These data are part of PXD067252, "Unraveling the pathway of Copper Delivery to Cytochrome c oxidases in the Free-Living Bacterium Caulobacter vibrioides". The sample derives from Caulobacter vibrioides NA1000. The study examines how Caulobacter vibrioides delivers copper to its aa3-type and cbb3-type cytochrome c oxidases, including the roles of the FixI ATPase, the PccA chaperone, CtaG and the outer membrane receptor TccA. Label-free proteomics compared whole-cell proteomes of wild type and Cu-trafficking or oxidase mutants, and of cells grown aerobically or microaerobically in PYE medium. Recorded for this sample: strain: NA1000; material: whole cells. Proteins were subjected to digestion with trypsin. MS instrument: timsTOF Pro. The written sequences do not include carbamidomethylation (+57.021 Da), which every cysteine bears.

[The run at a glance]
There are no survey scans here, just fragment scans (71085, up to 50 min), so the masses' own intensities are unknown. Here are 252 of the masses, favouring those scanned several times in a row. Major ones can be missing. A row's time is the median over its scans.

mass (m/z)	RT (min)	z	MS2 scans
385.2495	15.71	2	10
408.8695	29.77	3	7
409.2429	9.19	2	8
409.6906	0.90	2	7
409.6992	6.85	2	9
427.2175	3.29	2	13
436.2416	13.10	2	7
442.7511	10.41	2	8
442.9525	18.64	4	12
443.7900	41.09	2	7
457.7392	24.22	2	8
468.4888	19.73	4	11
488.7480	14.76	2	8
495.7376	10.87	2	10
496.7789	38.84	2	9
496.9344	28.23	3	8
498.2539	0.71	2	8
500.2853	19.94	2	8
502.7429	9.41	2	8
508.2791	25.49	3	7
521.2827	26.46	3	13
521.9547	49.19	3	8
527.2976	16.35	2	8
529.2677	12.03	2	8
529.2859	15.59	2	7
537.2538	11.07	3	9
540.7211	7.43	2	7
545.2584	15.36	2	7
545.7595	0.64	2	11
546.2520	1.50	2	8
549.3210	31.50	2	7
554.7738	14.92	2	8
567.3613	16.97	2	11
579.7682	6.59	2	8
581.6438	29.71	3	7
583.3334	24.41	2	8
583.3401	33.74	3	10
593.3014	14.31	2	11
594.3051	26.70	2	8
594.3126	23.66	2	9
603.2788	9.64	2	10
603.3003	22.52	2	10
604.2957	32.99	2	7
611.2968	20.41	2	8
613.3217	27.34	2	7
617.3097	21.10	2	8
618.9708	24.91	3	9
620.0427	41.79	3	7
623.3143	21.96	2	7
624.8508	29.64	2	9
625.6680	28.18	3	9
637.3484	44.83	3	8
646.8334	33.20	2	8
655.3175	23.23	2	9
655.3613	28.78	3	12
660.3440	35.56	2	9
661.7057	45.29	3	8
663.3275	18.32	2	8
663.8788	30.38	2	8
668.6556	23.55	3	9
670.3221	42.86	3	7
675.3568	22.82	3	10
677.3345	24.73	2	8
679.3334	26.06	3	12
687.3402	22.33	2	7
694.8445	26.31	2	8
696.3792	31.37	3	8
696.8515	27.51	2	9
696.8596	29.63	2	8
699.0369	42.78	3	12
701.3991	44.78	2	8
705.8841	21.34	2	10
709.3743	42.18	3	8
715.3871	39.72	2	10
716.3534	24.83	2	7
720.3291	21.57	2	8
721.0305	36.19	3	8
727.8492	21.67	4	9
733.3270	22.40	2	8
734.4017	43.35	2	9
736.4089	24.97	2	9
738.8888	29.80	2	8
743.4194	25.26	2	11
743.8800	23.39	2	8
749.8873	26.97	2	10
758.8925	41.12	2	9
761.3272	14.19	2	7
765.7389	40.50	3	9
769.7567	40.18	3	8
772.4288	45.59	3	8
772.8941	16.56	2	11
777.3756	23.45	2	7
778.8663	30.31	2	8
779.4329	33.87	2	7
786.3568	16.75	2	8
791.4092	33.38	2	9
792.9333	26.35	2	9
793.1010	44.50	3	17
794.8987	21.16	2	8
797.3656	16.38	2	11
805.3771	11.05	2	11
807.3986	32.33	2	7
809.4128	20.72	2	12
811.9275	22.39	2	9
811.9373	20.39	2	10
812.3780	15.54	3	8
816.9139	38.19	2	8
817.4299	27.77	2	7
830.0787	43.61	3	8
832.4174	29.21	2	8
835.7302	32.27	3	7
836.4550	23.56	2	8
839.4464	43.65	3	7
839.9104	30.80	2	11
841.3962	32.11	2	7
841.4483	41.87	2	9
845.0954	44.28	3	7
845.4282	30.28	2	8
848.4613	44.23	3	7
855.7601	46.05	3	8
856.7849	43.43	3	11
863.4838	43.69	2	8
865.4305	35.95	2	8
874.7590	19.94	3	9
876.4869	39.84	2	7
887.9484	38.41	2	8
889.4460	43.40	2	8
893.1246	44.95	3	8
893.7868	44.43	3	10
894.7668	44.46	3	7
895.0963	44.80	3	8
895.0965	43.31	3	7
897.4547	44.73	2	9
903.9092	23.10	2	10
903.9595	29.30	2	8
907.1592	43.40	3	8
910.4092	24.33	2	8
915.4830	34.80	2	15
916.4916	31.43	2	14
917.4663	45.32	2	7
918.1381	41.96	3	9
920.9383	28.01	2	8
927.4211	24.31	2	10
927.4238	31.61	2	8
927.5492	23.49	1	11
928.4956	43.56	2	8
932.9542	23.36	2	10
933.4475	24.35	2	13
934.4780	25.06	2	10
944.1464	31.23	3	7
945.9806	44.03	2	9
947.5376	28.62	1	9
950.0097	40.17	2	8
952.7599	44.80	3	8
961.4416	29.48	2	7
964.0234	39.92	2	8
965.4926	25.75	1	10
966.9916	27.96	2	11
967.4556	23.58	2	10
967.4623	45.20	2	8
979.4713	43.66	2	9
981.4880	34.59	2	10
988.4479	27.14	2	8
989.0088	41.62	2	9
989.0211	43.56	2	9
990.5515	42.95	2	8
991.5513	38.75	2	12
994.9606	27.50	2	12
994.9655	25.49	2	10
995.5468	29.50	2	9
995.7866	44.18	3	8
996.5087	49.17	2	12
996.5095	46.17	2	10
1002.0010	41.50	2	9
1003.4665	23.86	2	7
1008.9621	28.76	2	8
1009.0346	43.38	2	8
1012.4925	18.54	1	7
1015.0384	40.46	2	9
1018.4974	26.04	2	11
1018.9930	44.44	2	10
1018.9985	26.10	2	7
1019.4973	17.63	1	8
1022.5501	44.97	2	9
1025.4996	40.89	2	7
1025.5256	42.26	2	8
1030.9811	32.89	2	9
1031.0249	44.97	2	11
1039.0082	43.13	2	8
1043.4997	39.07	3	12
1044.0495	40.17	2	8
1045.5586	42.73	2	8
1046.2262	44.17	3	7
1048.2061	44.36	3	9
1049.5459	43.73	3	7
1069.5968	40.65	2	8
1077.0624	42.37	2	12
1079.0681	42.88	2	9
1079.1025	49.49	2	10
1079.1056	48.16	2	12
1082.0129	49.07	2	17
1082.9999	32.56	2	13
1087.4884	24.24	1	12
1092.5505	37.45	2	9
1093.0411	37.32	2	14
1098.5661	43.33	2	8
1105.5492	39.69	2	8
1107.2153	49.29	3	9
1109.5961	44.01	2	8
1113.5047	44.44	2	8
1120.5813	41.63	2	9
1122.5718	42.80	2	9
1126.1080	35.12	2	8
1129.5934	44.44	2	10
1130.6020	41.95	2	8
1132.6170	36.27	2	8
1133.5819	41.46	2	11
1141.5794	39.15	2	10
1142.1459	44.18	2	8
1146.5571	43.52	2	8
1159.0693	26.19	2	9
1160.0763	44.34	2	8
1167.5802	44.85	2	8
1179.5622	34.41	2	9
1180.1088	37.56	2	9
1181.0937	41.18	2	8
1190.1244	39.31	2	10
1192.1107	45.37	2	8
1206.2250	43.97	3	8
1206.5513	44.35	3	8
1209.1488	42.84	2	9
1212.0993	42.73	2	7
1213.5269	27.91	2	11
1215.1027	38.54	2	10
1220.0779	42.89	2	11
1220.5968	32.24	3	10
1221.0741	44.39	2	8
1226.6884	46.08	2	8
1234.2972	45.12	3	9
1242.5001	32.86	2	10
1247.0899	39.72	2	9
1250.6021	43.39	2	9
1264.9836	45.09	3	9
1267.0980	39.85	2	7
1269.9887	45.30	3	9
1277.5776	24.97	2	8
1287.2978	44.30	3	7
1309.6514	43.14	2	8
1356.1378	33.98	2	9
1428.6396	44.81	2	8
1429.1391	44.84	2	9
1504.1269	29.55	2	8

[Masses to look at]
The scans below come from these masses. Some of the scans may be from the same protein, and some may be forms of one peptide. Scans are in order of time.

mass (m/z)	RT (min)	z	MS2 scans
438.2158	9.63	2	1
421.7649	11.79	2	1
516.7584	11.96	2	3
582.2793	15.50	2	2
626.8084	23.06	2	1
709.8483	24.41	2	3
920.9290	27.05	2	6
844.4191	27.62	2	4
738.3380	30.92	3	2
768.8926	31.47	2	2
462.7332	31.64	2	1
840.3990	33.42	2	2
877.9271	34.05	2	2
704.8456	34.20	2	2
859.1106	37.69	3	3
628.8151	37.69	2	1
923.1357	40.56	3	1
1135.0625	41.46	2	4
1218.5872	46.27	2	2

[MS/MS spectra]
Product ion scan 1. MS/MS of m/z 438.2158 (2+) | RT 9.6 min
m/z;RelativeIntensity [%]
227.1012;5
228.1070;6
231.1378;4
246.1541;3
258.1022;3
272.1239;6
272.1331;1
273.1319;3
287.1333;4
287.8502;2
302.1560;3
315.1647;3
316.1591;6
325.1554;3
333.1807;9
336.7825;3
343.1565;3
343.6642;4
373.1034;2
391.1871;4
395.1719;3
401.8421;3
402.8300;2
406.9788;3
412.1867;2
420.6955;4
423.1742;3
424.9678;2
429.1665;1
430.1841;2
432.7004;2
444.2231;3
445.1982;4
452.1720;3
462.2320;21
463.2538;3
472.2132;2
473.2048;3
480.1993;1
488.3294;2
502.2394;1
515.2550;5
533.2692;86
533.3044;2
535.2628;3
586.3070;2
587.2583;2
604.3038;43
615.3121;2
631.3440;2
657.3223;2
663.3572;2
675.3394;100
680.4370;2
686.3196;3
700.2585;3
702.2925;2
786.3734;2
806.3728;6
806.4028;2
Peptide call: AEAAAESAR (99%)
Protein: Polar localization protein TipN (tipN, A0A0H3C899)
Peak assignments: 246.15 y2, 272.12 b3, 315.16 a4, 316.16 y3-NH3, 325.16 b4-H2O, 343.16 b4, 444.22 y4-H2O, 445.20 y4-NH3, 462.23 y4, 515.26 y5-H2O, 533.27 y5, 604.30 y6, 657.32 y7-H2O, 675.34 y7, 786.37 y8-H2O

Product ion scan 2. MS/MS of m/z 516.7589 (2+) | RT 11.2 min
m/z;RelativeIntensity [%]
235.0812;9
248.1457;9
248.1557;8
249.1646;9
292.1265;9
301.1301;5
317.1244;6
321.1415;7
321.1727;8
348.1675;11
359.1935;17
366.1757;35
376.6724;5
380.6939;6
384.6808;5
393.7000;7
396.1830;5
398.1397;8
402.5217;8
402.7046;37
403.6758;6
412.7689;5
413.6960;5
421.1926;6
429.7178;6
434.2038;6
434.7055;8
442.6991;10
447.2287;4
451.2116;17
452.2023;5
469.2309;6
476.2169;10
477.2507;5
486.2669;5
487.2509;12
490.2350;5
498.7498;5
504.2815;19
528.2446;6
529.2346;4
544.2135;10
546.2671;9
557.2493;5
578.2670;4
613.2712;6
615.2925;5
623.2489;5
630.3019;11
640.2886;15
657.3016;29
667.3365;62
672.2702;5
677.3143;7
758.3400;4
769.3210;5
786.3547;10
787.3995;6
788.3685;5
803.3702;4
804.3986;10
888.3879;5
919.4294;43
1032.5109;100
Peptide call: LDHYQQTK (99%)
Protein: Aldehyde dehydrogenase (CCNA_03695, A0A0H3CCV8)
Peak assignments: 248.16 y2, 292.13 int(YQ), 301.13 int(HY), 348.17 b3-H2O, 359.19 y3-NH3, 366.18 b3, 393.70 y6-H2O++, 402.70 y6++, 434.71 b7-H2O++, 451.21 y7-H2O++, 486.27 y4-H2O, 487.25 y4-NH3, 504.28 y4, 529.23 b4, 544.21 int(DHYQ), 557.25 int(HYQQ), 657.30 b5, 667.34 y5, 804.40 y6, 919.43 y7, 1032.51 parent

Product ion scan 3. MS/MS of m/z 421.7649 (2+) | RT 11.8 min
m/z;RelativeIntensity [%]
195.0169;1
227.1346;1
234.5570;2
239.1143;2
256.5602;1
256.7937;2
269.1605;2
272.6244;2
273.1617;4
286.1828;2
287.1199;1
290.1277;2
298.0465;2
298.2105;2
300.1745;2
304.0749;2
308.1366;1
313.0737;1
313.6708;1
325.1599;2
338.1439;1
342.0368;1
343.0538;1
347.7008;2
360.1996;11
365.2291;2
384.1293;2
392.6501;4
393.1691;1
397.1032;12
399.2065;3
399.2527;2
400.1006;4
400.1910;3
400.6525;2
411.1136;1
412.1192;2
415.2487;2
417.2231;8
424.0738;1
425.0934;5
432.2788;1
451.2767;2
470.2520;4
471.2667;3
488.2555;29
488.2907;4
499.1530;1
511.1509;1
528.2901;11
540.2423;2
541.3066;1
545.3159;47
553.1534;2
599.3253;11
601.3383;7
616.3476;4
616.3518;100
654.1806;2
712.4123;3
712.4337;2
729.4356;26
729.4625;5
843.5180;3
Peptide call: LLAGGQRK (99%)
Protein: Aldehyde dehydrogenase (CCNA_03695, A0A0H3CCV8)
Peak assignments: 273.16 y5++, 286.18 y2-NH3, 298.21 b3, 399.21 int(GGQR), 471.27 y4-NH3, 488.29 y4, 528.29 y5-NH3, 545.32 y5, 599.33 y6-NH3, 616.35 y6, 712.41 y7-NH3, 729.44 y7

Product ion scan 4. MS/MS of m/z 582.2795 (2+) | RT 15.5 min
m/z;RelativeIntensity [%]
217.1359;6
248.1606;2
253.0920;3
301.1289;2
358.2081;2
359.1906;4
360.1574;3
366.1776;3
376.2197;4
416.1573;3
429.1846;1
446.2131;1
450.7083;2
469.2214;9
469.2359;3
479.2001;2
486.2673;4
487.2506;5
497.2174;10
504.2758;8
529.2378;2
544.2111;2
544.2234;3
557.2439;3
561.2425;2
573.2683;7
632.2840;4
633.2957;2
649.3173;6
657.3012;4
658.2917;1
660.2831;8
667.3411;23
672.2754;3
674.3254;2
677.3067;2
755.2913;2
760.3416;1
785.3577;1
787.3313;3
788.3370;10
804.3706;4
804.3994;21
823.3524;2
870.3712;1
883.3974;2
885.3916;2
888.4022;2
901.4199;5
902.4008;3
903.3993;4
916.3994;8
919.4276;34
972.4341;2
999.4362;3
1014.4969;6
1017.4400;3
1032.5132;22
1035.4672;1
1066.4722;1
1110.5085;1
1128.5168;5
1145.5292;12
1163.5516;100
Compared with scan 2, the neutral mass is about 131.04 Da heavier. The peaks in common include that scan's y2, y4, y5, y6 and y7. Shifted by that mass: scan 2's b3 to 497.22 (b4 here), b4 to 660.28 (b5 here), b5 to 788.34 (b6 here).
Peptide call: MLDHYQQTK (99%)
Protein: Aldehyde dehydrogenase (CCNA_03695, A0A0H3CCV8)
Peak assignments: 217.14 a2, 248.16 y2, 253.09 int(DH), 301.13 int(HY), 358.21 y3-H2O, 359.19 y3-NH3, 360.16 b3, 366.18 int(LDH), 376.22 y3, 416.16 int(DHY), 469.22 a4, 486.27 y4-H2O, 487.25 y4-NH3, 497.22 b4, 504.28 y4, 529.24 int(LDHY), 544.21 int(DHYQ), 557.24 int(HYQQ), 573.27 parent-H2O++, 632.28 a5, 660.28 b5, 667.34 y5, 760.34 a6, 788.34 b6, 804.40 y6, 888.40 a7, 901.42 y7-H2O, 902.40 y7-NH3, 916.40 b7, 919.43 y7, 999.44 b8-H2O, 1014.50 y8-H2O, 1017.44 b8, 1032.51 y8, 1163.55 parent

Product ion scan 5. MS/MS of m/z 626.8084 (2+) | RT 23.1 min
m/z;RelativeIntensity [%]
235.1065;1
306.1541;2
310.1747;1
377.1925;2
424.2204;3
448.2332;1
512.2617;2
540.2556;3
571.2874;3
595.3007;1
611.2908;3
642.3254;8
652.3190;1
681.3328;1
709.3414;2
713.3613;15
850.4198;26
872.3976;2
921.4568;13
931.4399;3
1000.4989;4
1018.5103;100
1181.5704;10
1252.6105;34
Peptide call: AYPAHAAFGGYK (99%)
Protein: Aldehyde dehydrogenase (CCNA_03695, A0A0H3CCV8)
Peak assignments: 235.11 b2, 306.15 b6++, 310.17 y2, 377.19 int(PAHA), 424.22 y4, 448.23 int(PAHAA), 512.26 a5, 540.26 b5, 571.29 y5, 595.30 int(PAHAAF), 611.29 b6, 642.33 y6, 713.36 y7, 850.42 y8, 921.46 y9, 1018.51 y10, 1181.57 y11, 1252.61 parent

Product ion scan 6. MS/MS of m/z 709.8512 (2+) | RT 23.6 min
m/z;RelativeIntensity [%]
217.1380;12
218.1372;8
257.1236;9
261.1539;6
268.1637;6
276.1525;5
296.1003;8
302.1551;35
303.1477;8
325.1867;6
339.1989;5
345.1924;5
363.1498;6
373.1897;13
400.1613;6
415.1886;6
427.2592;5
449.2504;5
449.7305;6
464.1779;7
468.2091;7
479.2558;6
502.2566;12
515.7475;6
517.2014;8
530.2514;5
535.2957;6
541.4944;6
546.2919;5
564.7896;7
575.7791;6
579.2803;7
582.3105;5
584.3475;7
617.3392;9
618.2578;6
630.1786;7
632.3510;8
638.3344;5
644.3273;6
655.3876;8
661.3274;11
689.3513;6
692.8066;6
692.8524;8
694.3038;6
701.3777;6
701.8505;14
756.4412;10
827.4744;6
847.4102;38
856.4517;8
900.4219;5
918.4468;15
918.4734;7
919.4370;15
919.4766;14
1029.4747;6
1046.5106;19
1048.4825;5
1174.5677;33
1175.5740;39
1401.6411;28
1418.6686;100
Peptide call: MIGAQASEEQLNK (99%)
Protein: Aldehyde dehydrogenase (CCNA_03695, A0A0H3CCV8)
Peak assignments: 217.14 a2, 257.12 int(GAQ), 261.15 y2, 302.16 b3, 345.19 a4, 373.19 b4, 579.28 y11-NH3++, 644.33 y12++, 847.41 y7, 918.45 y8, 1029.47 y9-NH3, 1046.51 y9, 1174.57 y11, 1175.57 y11 iso1

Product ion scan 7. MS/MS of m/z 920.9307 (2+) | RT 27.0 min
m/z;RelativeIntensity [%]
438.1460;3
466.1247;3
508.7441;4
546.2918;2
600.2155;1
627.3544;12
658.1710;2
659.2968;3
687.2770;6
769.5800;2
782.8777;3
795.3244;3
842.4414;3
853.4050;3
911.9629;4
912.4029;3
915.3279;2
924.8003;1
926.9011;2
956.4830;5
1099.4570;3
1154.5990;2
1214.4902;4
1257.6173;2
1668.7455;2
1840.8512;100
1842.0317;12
Peptide call: TGDHFEPTDVDPQVQR (90%)
Protein: Uncharacterized protein (CCNA_02105, A0A0H3CB42)
Peak assignments: 627.35 y5, 687.28 b6, 912.40 parent-NH3++, 956.48 y8, 1099.46 b10, 1154.60 y10, 1214.49 b11, 1840.85 parent

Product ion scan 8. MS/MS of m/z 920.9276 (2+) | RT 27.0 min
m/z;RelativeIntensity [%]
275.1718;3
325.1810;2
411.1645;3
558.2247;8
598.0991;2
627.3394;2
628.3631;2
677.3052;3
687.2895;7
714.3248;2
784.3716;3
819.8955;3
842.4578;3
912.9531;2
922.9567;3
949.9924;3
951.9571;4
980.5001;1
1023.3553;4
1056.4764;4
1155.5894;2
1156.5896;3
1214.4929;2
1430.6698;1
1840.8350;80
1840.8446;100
Peptide call: TGDHFEPTDVDPQVQR (90%)
Protein: Uncharacterized protein (CCNA_02105, A0A0H3CB42)
Peak assignments: 411.16 b4, 558.22 b5, 627.34 y5, 784.37 y13++, 1214.49 b11, 1430.67 y12, 1840.84 parent

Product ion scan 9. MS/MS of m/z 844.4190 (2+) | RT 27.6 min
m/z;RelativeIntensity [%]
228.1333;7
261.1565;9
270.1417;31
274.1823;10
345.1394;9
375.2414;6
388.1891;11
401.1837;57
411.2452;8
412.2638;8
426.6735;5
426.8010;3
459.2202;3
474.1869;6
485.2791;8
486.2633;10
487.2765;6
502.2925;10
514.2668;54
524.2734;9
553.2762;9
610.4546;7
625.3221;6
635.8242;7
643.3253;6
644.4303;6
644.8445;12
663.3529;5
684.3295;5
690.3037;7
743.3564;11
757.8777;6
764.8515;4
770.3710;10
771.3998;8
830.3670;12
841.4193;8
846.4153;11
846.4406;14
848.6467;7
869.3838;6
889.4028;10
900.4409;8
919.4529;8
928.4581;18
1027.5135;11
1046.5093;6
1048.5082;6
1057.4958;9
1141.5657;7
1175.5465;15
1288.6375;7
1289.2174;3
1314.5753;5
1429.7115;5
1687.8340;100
Peptide call: PATMIGAQASEEQLNK (99%)
Protein: Aldehyde dehydrogenase (CCNA_03695, A0A0H3CCV8)
Peak assignments: 261.16 y2, 270.14 b3, 401.18 b4, 485.28 y4-NH3, 502.29 y4, 514.27 b5, 553.28 b6-H2O, 635.82 y12-NH3++, 743.36 y6-NH3, 841.42 b9, 900.44 y8-H2O, 928.46 b10, 1046.51 y9, 1057.50 b11, 1314.58 b13, 1687.83 parent

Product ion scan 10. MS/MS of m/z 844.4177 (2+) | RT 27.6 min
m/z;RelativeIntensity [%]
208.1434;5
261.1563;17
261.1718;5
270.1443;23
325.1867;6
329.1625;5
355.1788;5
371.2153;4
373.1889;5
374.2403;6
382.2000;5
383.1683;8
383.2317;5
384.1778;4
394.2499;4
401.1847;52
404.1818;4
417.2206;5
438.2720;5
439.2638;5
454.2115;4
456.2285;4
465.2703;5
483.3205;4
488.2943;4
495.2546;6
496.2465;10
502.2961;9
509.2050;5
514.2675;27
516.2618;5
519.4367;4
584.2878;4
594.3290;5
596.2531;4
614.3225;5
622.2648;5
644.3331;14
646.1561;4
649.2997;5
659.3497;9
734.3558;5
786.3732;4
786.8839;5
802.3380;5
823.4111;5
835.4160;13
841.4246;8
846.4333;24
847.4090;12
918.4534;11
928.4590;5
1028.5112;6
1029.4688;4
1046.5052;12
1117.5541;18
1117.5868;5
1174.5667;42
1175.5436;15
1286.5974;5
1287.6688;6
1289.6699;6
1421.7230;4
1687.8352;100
Same precursor as scan 9 and at about the same time. Shared peaks include scan 9's b3, b4, b5, b9, b10, y2, y4 and y9.
Peptide call: PATMIGAQASEEQLNK (99%)
Protein: Aldehyde dehydrogenase (CCNA_03695, A0A0H3CCV8)
Peak assignments: 261.16 y2, 270.14 b3, 373.19 a4, 374.24 y3, 383.17 b4-H2O, 401.18 b4, 502.30 y4, 514.27 b5, 614.32 y5-NH3, 644.33 y12++, 786.88 y15-H2O++, 823.41 b9-H2O, 835.42 parent-H2O++, 841.42 b9, 847.41 y7, 918.45 y8, 928.46 b10, 1028.51 y9-H2O, 1029.47 y9-NH3, 1046.51 y9, 1117.55 y10, 1174.57 y11, 1287.67 y12, 1687.84 parent

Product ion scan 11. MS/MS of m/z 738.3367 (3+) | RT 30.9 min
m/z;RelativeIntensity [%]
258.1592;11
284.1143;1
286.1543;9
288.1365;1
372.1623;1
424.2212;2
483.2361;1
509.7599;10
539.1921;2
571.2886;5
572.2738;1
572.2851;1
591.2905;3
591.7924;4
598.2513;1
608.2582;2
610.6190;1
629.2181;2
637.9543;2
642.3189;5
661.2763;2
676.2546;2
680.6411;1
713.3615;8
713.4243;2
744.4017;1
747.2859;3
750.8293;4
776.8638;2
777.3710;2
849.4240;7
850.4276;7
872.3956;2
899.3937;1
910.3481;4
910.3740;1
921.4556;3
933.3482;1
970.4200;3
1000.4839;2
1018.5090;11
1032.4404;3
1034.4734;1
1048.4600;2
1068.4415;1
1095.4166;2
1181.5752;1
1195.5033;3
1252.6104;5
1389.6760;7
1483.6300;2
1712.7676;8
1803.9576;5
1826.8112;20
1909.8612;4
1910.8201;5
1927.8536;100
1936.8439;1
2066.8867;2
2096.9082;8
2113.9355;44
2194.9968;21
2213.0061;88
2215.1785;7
Compared with scan 5, this peptide measures about 960.39 Da heavier. Recurring here: that scan's y4, y5, y6, y7, y8, y9, y10 and y11. Shifted by that mass: scan 5's b2 to 1195.50 (b9 here).
Peptide call: VWTNCYHAYPAHAAFGGYK (99%)
Protein: Aldehyde dehydrogenase (CCNA_03695, A0A0H3CCV8)
Peak assignments: 258.16 a2, 286.15 b2, 288.14 int(WT), 424.22 y4, 483.24 b4-H2O, 509.76 y10++, 539.19 int(TNCY), 571.29 y5, 591.29 y11++, 591.79 y11++ iso1, 598.25 b9++, 642.32 y6, 661.28 b5, 713.36 y7, 750.83 b12++, 776.86 y14++, 777.37 y14++ iso1, 850.43 y8, 921.46 y9, 1018.51 y10, 1032.44 b8, 1048.46 y18-H2O++, 1181.58 y11, 1195.50 b9, 1252.61 y12, 1389.68 y13, 1483.63 b12-NH3, 1712.77 y15, 1826.81 y16, 1909.86 y17-H2O, 1910.82 y17-NH3, 1927.85 y17, 2066.89 b18, 2096.91 y18-NH3, 2113.94 y18, 2213.01 parent

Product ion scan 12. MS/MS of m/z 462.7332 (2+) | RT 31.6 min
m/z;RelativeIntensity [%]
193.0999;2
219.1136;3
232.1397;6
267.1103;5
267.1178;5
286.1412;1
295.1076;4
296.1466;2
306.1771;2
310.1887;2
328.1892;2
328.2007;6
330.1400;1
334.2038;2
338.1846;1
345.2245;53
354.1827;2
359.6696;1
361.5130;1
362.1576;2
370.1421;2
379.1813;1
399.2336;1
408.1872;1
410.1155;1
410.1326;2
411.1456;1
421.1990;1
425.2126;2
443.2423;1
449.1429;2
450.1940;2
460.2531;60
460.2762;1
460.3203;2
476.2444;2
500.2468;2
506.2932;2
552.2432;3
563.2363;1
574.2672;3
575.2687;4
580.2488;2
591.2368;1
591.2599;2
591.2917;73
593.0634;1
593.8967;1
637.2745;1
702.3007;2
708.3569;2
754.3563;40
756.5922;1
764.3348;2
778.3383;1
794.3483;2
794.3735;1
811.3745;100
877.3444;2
Peptide call: LGYMDIGR (99%)
Protein: Aldehyde dehydrogenase (CCNA_03695, A0A0H3CCV8)
Peak assignments: 232.14 y2, 286.14 int(DIG), 296.15 y5++, 306.18 a3, 328.20 y3-NH3, 345.22 y3, 460.25 y4, 574.27 y5-NH3, 580.25 b5, 591.29 y5, 754.36 y6, 794.35 y7-NH3, 811.37 y7

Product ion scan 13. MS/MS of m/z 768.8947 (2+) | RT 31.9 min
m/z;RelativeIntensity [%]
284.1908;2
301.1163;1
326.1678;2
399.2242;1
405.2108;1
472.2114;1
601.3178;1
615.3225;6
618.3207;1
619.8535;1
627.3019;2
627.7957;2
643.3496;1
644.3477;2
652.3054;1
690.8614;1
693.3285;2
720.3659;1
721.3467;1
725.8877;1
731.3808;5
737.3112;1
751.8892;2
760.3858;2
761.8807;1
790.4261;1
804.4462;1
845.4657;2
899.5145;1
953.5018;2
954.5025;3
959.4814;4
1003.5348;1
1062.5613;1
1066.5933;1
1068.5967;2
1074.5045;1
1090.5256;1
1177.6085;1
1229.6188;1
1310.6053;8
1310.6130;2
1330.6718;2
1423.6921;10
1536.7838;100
Peptide call: ILGYMDIGRNEGAK (99%)
Protein: Aldehyde dehydrogenase (CCNA_03695, A0A0H3CCV8)
Peak assignments: 627.30 y11++, 693.33 b6, 731.38 y7, 760.39 parent-NH3++, 959.48 y9, 1090.53 y10, 1310.61 y12, 1423.69 y13, 1536.78 parent

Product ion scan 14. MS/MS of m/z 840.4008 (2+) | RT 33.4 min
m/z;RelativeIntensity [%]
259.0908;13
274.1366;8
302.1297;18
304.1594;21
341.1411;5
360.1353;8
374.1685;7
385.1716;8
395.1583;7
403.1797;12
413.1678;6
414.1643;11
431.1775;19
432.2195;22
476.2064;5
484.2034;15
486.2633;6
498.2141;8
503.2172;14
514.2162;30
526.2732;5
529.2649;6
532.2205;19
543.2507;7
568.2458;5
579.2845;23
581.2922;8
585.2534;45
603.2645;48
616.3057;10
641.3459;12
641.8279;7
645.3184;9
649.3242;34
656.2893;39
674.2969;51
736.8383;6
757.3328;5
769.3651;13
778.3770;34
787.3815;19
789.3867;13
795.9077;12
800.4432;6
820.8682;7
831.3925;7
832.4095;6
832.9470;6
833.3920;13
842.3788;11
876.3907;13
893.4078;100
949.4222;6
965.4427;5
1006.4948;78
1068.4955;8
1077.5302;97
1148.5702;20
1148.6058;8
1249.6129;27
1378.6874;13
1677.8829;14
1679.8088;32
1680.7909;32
Peptide call: TAEETAAIDQAFQER (99%)
Protein: Polar localization protein TipN (tipN, A0A0H3C899)
Peak assignments: 259.09 int(EE), 274.14 a3, 302.13 b3, 304.16 y2, 403.18 a4, 413.17 b4-H2O, 431.18 b4, 432.22 y3, 514.22 b5-H2O, 532.22 b5, 579.28 y4, 585.25 b6-H2O, 603.26 b6, 616.31 y11-H2O++, 656.29 b7-H2O, 674.30 b7, 769.37 b8-H2O, 778.38 y6, 787.38 b8, 831.39 parent-H2O++, 876.39 y7-NH3, 893.41 y7, 1006.49 y8, 1077.53 y9, 1148.57 y10, 1249.61 y11

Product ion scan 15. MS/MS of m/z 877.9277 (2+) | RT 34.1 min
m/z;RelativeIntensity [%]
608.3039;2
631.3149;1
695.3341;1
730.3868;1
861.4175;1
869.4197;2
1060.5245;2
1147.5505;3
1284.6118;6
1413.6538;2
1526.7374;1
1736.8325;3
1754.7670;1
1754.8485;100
Peptide call: DIIEHSAQMVEQAGAR (99%)
Protein: Polar localization protein TipN (tipN, A0A0H3C899)
Peak assignments: 608.30 b5, 631.31 y6, 695.33 b6, 730.39 y7, 861.42 y8, 869.42 parent-NH3++, 1060.52 y10, 1147.55 y11, 1284.61 y12, 1413.65 y13, 1526.74 y14, 1754.85 parent

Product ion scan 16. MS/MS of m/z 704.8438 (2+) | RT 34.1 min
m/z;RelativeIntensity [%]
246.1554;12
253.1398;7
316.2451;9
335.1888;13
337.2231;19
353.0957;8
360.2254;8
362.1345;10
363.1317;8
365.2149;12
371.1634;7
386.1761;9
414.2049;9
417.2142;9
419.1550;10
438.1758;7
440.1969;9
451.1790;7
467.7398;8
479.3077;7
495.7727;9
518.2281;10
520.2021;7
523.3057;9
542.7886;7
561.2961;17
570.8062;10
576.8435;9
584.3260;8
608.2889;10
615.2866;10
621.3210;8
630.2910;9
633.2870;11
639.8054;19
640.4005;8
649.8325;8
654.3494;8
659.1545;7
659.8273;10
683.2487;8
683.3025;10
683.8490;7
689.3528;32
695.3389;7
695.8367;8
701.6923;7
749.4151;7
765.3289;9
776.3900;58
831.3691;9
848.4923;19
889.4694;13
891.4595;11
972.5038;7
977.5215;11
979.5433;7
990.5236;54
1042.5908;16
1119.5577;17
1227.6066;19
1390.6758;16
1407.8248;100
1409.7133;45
Peptide call: SAMETLSQSLDAR (99%)
Protein: Polar localization protein TipN (tipN, A0A0H3C899)
Peak assignments: 246.16 y2, 362.13 int(MET), 419.16 b4, 520.20 b5, 561.30 y5, 615.29 b6-H2O, 633.29 b6, 689.35 y6, 695.84 parent-H2O++, 776.39 y7, 889.47 y8, 972.50 y9-H2O, 990.52 y9, 1119.56 y10

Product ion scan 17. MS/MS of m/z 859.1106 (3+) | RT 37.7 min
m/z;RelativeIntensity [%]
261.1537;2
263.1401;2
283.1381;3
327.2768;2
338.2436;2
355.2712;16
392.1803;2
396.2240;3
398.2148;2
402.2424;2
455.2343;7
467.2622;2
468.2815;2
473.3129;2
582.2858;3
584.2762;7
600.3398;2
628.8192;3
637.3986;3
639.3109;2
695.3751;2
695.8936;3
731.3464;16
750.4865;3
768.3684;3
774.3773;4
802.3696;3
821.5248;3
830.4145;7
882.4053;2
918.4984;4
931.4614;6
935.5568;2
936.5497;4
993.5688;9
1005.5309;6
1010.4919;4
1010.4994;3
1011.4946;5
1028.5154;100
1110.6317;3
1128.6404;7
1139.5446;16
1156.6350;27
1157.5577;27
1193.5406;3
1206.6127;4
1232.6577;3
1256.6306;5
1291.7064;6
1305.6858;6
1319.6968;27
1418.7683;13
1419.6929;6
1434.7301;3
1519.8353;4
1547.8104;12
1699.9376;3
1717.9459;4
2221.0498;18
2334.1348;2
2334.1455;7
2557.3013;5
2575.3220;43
Peptide call: KILPGQLADGYYVEPTVFEGHNK (99%)
Protein: Aldehyde dehydrogenase (CCNA_03695, A0A0H3CCV8)
Peak assignments: 261.15 y2, 263.14 int(YV), 283.14 int(PGQ), 327.28 a3, 338.24 b3-NH3, 355.27 b3, 392.18 int(YVE), 396.22 int(LPGQ), 398.21 y3, 455.23 y4, 467.26 int(PGQLA), 582.29 int(PGQLAD), 584.28 y5, 628.82 y11++, 637.40 b6, 731.35 y6, 750.49 b7, 821.52 b8, 830.41 y7, 931.46 y8, 936.55 b9, 993.57 b10, 1010.50 y9-H2O, 1011.49 y9-NH3, 1028.52 y9, 1128.64 a11, 1139.54 y10-H2O, 1156.64 b11, 1157.56 y10, 1256.63 y11, 1291.71 a12, 1319.70 b12, 1418.77 b13, 1419.69 y12, 1547.81 b14, 2221.05 y20, 2334.13 y21, 2575.32 parent

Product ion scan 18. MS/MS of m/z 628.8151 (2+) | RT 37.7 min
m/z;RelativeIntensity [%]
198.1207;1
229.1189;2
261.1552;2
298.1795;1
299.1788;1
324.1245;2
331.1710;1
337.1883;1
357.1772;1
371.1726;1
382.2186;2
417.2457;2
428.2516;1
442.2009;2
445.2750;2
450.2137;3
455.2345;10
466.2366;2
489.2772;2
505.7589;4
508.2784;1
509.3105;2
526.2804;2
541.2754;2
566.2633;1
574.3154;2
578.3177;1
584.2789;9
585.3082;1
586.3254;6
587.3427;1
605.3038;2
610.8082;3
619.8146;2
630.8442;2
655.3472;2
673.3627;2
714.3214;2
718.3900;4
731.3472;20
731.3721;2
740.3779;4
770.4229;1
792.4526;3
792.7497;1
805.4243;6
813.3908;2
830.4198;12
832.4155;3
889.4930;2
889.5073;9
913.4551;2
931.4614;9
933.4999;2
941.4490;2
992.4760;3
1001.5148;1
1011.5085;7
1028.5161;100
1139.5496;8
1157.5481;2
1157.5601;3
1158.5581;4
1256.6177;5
Compared with scan 17, this peptide measures about 1318.69 Da lighter. Shared peaks include that scan's y2, y4, y5, y6, y7, y8, y9 and y10. Shifted by that mass: that scan's b14 to 229.12 (b2 here).
Peptide call: VEPTVFEGHNK (99%)
Protein: Aldehyde dehydrogenase (CCNA_03695, A0A0H3CCV8)
Peak assignments: 229.12 b2, 261.16 y2, 298.18 a3, 357.18 y6-H2O++, 455.23 y4, 466.24 y8++, 505.76 y9-H2O++, 508.28 b5-H2O, 526.28 b5, 566.26 y5-H2O, 584.28 y5, 619.81 parent-H2O++, 655.35 b6-H2O, 673.36 b6, 714.32 y6-NH3, 731.35 y6, 813.39 y7-NH3, 830.42 y7, 913.46 y8-H2O, 931.46 y8, 1028.52 y9, 1139.55 y10-H2O, 1157.56 y10, 1158.56 y10 iso1

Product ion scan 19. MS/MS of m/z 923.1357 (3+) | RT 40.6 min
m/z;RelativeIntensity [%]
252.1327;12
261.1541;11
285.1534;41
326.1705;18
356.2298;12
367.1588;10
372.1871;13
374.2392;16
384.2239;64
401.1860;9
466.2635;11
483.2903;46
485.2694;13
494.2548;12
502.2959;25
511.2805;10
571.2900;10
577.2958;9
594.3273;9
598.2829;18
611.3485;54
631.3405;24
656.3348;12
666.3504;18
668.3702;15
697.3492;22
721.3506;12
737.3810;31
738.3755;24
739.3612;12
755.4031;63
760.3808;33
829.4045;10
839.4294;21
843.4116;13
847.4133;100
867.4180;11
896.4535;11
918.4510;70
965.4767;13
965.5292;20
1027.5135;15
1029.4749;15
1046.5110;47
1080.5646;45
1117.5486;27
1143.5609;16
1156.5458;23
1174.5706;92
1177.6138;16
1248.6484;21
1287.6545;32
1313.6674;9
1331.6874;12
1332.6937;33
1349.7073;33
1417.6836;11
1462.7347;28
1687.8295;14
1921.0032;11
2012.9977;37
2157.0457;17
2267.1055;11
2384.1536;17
Relative to scan 9, this peptide measures about 1079.56 Da heavier. Shared peaks include that scan's y2, y4 and y9. Shifted by that mass: that scan's b3 to 1349.71 (b14 here), b9 to 1921.00 (b20 here).
Peptide call: VNAVVQGSPLDPATMIGAQASEEQLNK (99%)
Protein: Aldehyde dehydrogenase (CCNA_03695, A0A0H3CCV8)
Peak assignments: 261.15 y2, 285.15 b3, 326.17 int(PLD), 356.23 y3-H2O, 372.19 y6-NH3++, 374.24 y3, 384.22 b4, 401.19 int(PATM), 466.26 b5-NH3, 483.29 b5, 485.27 y4-NH3, 502.30 y4, 571.29 int(PATMIG), 594.33 b6-NH3, 611.35 b6, 631.34 y5, 668.37 b7, 738.38 b8-NH3, 755.40 b8, 760.38 y6, 829.40 y7-H2O, 847.41 y7, 918.45 y8, 965.53 b10, 1029.47 y9-NH3, 1046.51 y9, 1080.56 b11, 1117.55 y10, 1156.55 y11-H2O, 1174.57 y11, 1177.61 b12, 1248.65 b13, 1287.65 y12, 1331.69 b14-H2O, 1332.69 b14-NH3, 1349.71 b14, 1462.73 b15-H2O, 1687.83 y16, 1921.00 b20, 2013.00 y19, 2157.05 y21, 2267.11 y22-H2O, 2384.15 y23

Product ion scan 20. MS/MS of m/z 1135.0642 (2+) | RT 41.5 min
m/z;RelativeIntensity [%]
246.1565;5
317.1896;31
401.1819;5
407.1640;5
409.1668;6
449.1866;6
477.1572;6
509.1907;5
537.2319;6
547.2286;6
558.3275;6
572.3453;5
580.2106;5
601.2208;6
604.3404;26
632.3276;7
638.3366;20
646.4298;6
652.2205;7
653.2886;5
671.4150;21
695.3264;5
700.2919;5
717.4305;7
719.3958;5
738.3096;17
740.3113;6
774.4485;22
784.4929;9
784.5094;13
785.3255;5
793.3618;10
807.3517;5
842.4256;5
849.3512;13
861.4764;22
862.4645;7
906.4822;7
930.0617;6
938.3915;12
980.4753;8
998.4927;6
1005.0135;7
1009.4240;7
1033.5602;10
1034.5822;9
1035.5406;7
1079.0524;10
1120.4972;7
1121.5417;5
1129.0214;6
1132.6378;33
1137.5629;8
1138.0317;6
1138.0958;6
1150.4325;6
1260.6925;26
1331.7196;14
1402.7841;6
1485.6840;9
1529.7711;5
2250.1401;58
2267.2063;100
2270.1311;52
Peptide call: NYEMLSEAAGAVTASGISTVAAR (99%)
Protein: Polar localization protein TipN (tipN, A0A0H3C899)
Peak assignments: 246.16 y2, 317.19 y3, 407.16 b3, 604.34 y6, 717.43 y7, 738.31 b6, 774.45 y8, 849.35 b7-H2O, 861.48 y9, 938.39 b8, 1009.42 b9, 1033.56 y11, 1132.64 y12, 1260.69 y14, 1331.72 y15, 1402.78 y16

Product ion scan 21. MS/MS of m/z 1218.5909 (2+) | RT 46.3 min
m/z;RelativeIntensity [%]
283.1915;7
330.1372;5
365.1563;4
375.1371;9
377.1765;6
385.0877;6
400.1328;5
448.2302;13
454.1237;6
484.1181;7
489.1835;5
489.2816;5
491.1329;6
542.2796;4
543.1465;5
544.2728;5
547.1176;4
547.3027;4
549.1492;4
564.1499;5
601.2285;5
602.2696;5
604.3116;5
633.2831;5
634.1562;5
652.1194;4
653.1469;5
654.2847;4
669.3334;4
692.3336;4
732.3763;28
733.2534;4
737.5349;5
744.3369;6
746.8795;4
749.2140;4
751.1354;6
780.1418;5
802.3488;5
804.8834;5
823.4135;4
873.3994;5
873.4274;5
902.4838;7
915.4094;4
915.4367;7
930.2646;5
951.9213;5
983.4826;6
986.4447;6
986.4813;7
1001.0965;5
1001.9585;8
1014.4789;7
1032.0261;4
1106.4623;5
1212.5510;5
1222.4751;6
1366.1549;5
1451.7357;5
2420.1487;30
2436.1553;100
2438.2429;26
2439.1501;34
Peptide call: TEEEALEIANDTAFGLGAGVWSR (90%)
Protein: Aldehyde dehydrogenase (CCNA_03695, A0A0H3CCV8)
Peak assignments: 448.23 y3, 489.18 b4, 547.30 y4, 604.31 y5, 732.38 y7, 802.35 b7, 873.43 y17-H2O++, 902.48 y9, 915.44 b8, 986.48 b9

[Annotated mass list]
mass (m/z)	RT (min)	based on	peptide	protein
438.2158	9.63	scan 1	AEAAAESAR	tipN
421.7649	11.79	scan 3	LLAGGQRK	Aldehyde dehydrogenase (A0A0H3CCV8)
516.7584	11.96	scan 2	LDHYQQTK	Aldehyde dehydrogenase (A0A0H3CCV8)
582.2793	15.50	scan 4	MLDHYQQTK	Aldehyde dehydrogenase (A0A0H3CCV8)
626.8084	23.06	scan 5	AYPAHAAFGGYK	Aldehyde dehydrogenase (A0A0H3CCV8)
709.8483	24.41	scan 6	MIGAQASEEQLNK	Aldehyde dehydrogenase (A0A0H3CCV8)
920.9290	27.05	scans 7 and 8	TGDHFEPTDVDPQVQR	Uncharacterized protein (A0A0H3CB42)
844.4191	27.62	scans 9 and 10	PATMIGAQASEEQLNK	Aldehyde dehydrogenase (A0A0H3CCV8)
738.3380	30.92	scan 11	VWTNCYHAYPAHAAFGGYK	Aldehyde dehydrogenase (A0A0H3CCV8)
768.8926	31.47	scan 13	ILGYMDIGRNEGAK	Aldehyde dehydrogenase (A0A0H3CCV8)
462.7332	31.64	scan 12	LGYMDIGR	Aldehyde dehydrogenase (A0A0H3CCV8)
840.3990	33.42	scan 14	TAEETAAIDQAFQER	tipN
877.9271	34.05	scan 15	DIIEHSAQMVEQAGAR	tipN
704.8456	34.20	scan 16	SAMETLSQSLDAR	tipN
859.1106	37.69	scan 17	KILPGQLADGYYVEPTVFEGHNK	Aldehyde dehydrogenase (A0A0H3CCV8)
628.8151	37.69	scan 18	VEPTVFEGHNK	Aldehyde dehydrogenase (A0A0H3CCV8)
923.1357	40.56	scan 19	VNAVVQGSPLDPATMIGAQASEEQLNK	Aldehyde dehydrogenase (A0A0H3CCV8)
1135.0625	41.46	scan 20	NYEMLSEAAGAVTASGISTVAAR	tipN
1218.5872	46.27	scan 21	TEEEALEIANDTAFGLGAGVWSR	Aldehyde dehydrogenase (A0A0H3CCV8)

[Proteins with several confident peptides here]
- Scans 1, 14, 15, 16 and 20: 5 peptides of Polar localization protein TipN (tipN, A0A0H3C899). These scans cover residues 275-283, 297-309, 556-571, 633-647 and 651-673 of its 882 residues.
- Scans 2, 3, 4, 5, 6, 9, 10, 11, 12, 13, 17, 18, 19 and 21: 13 peptides of Aldehyde dehydrogenase (CCNA_03695, A0A0H3CCV8). These scans cover residues 325-395, 415-437, 454-472 and 484-492 of its 506 residues.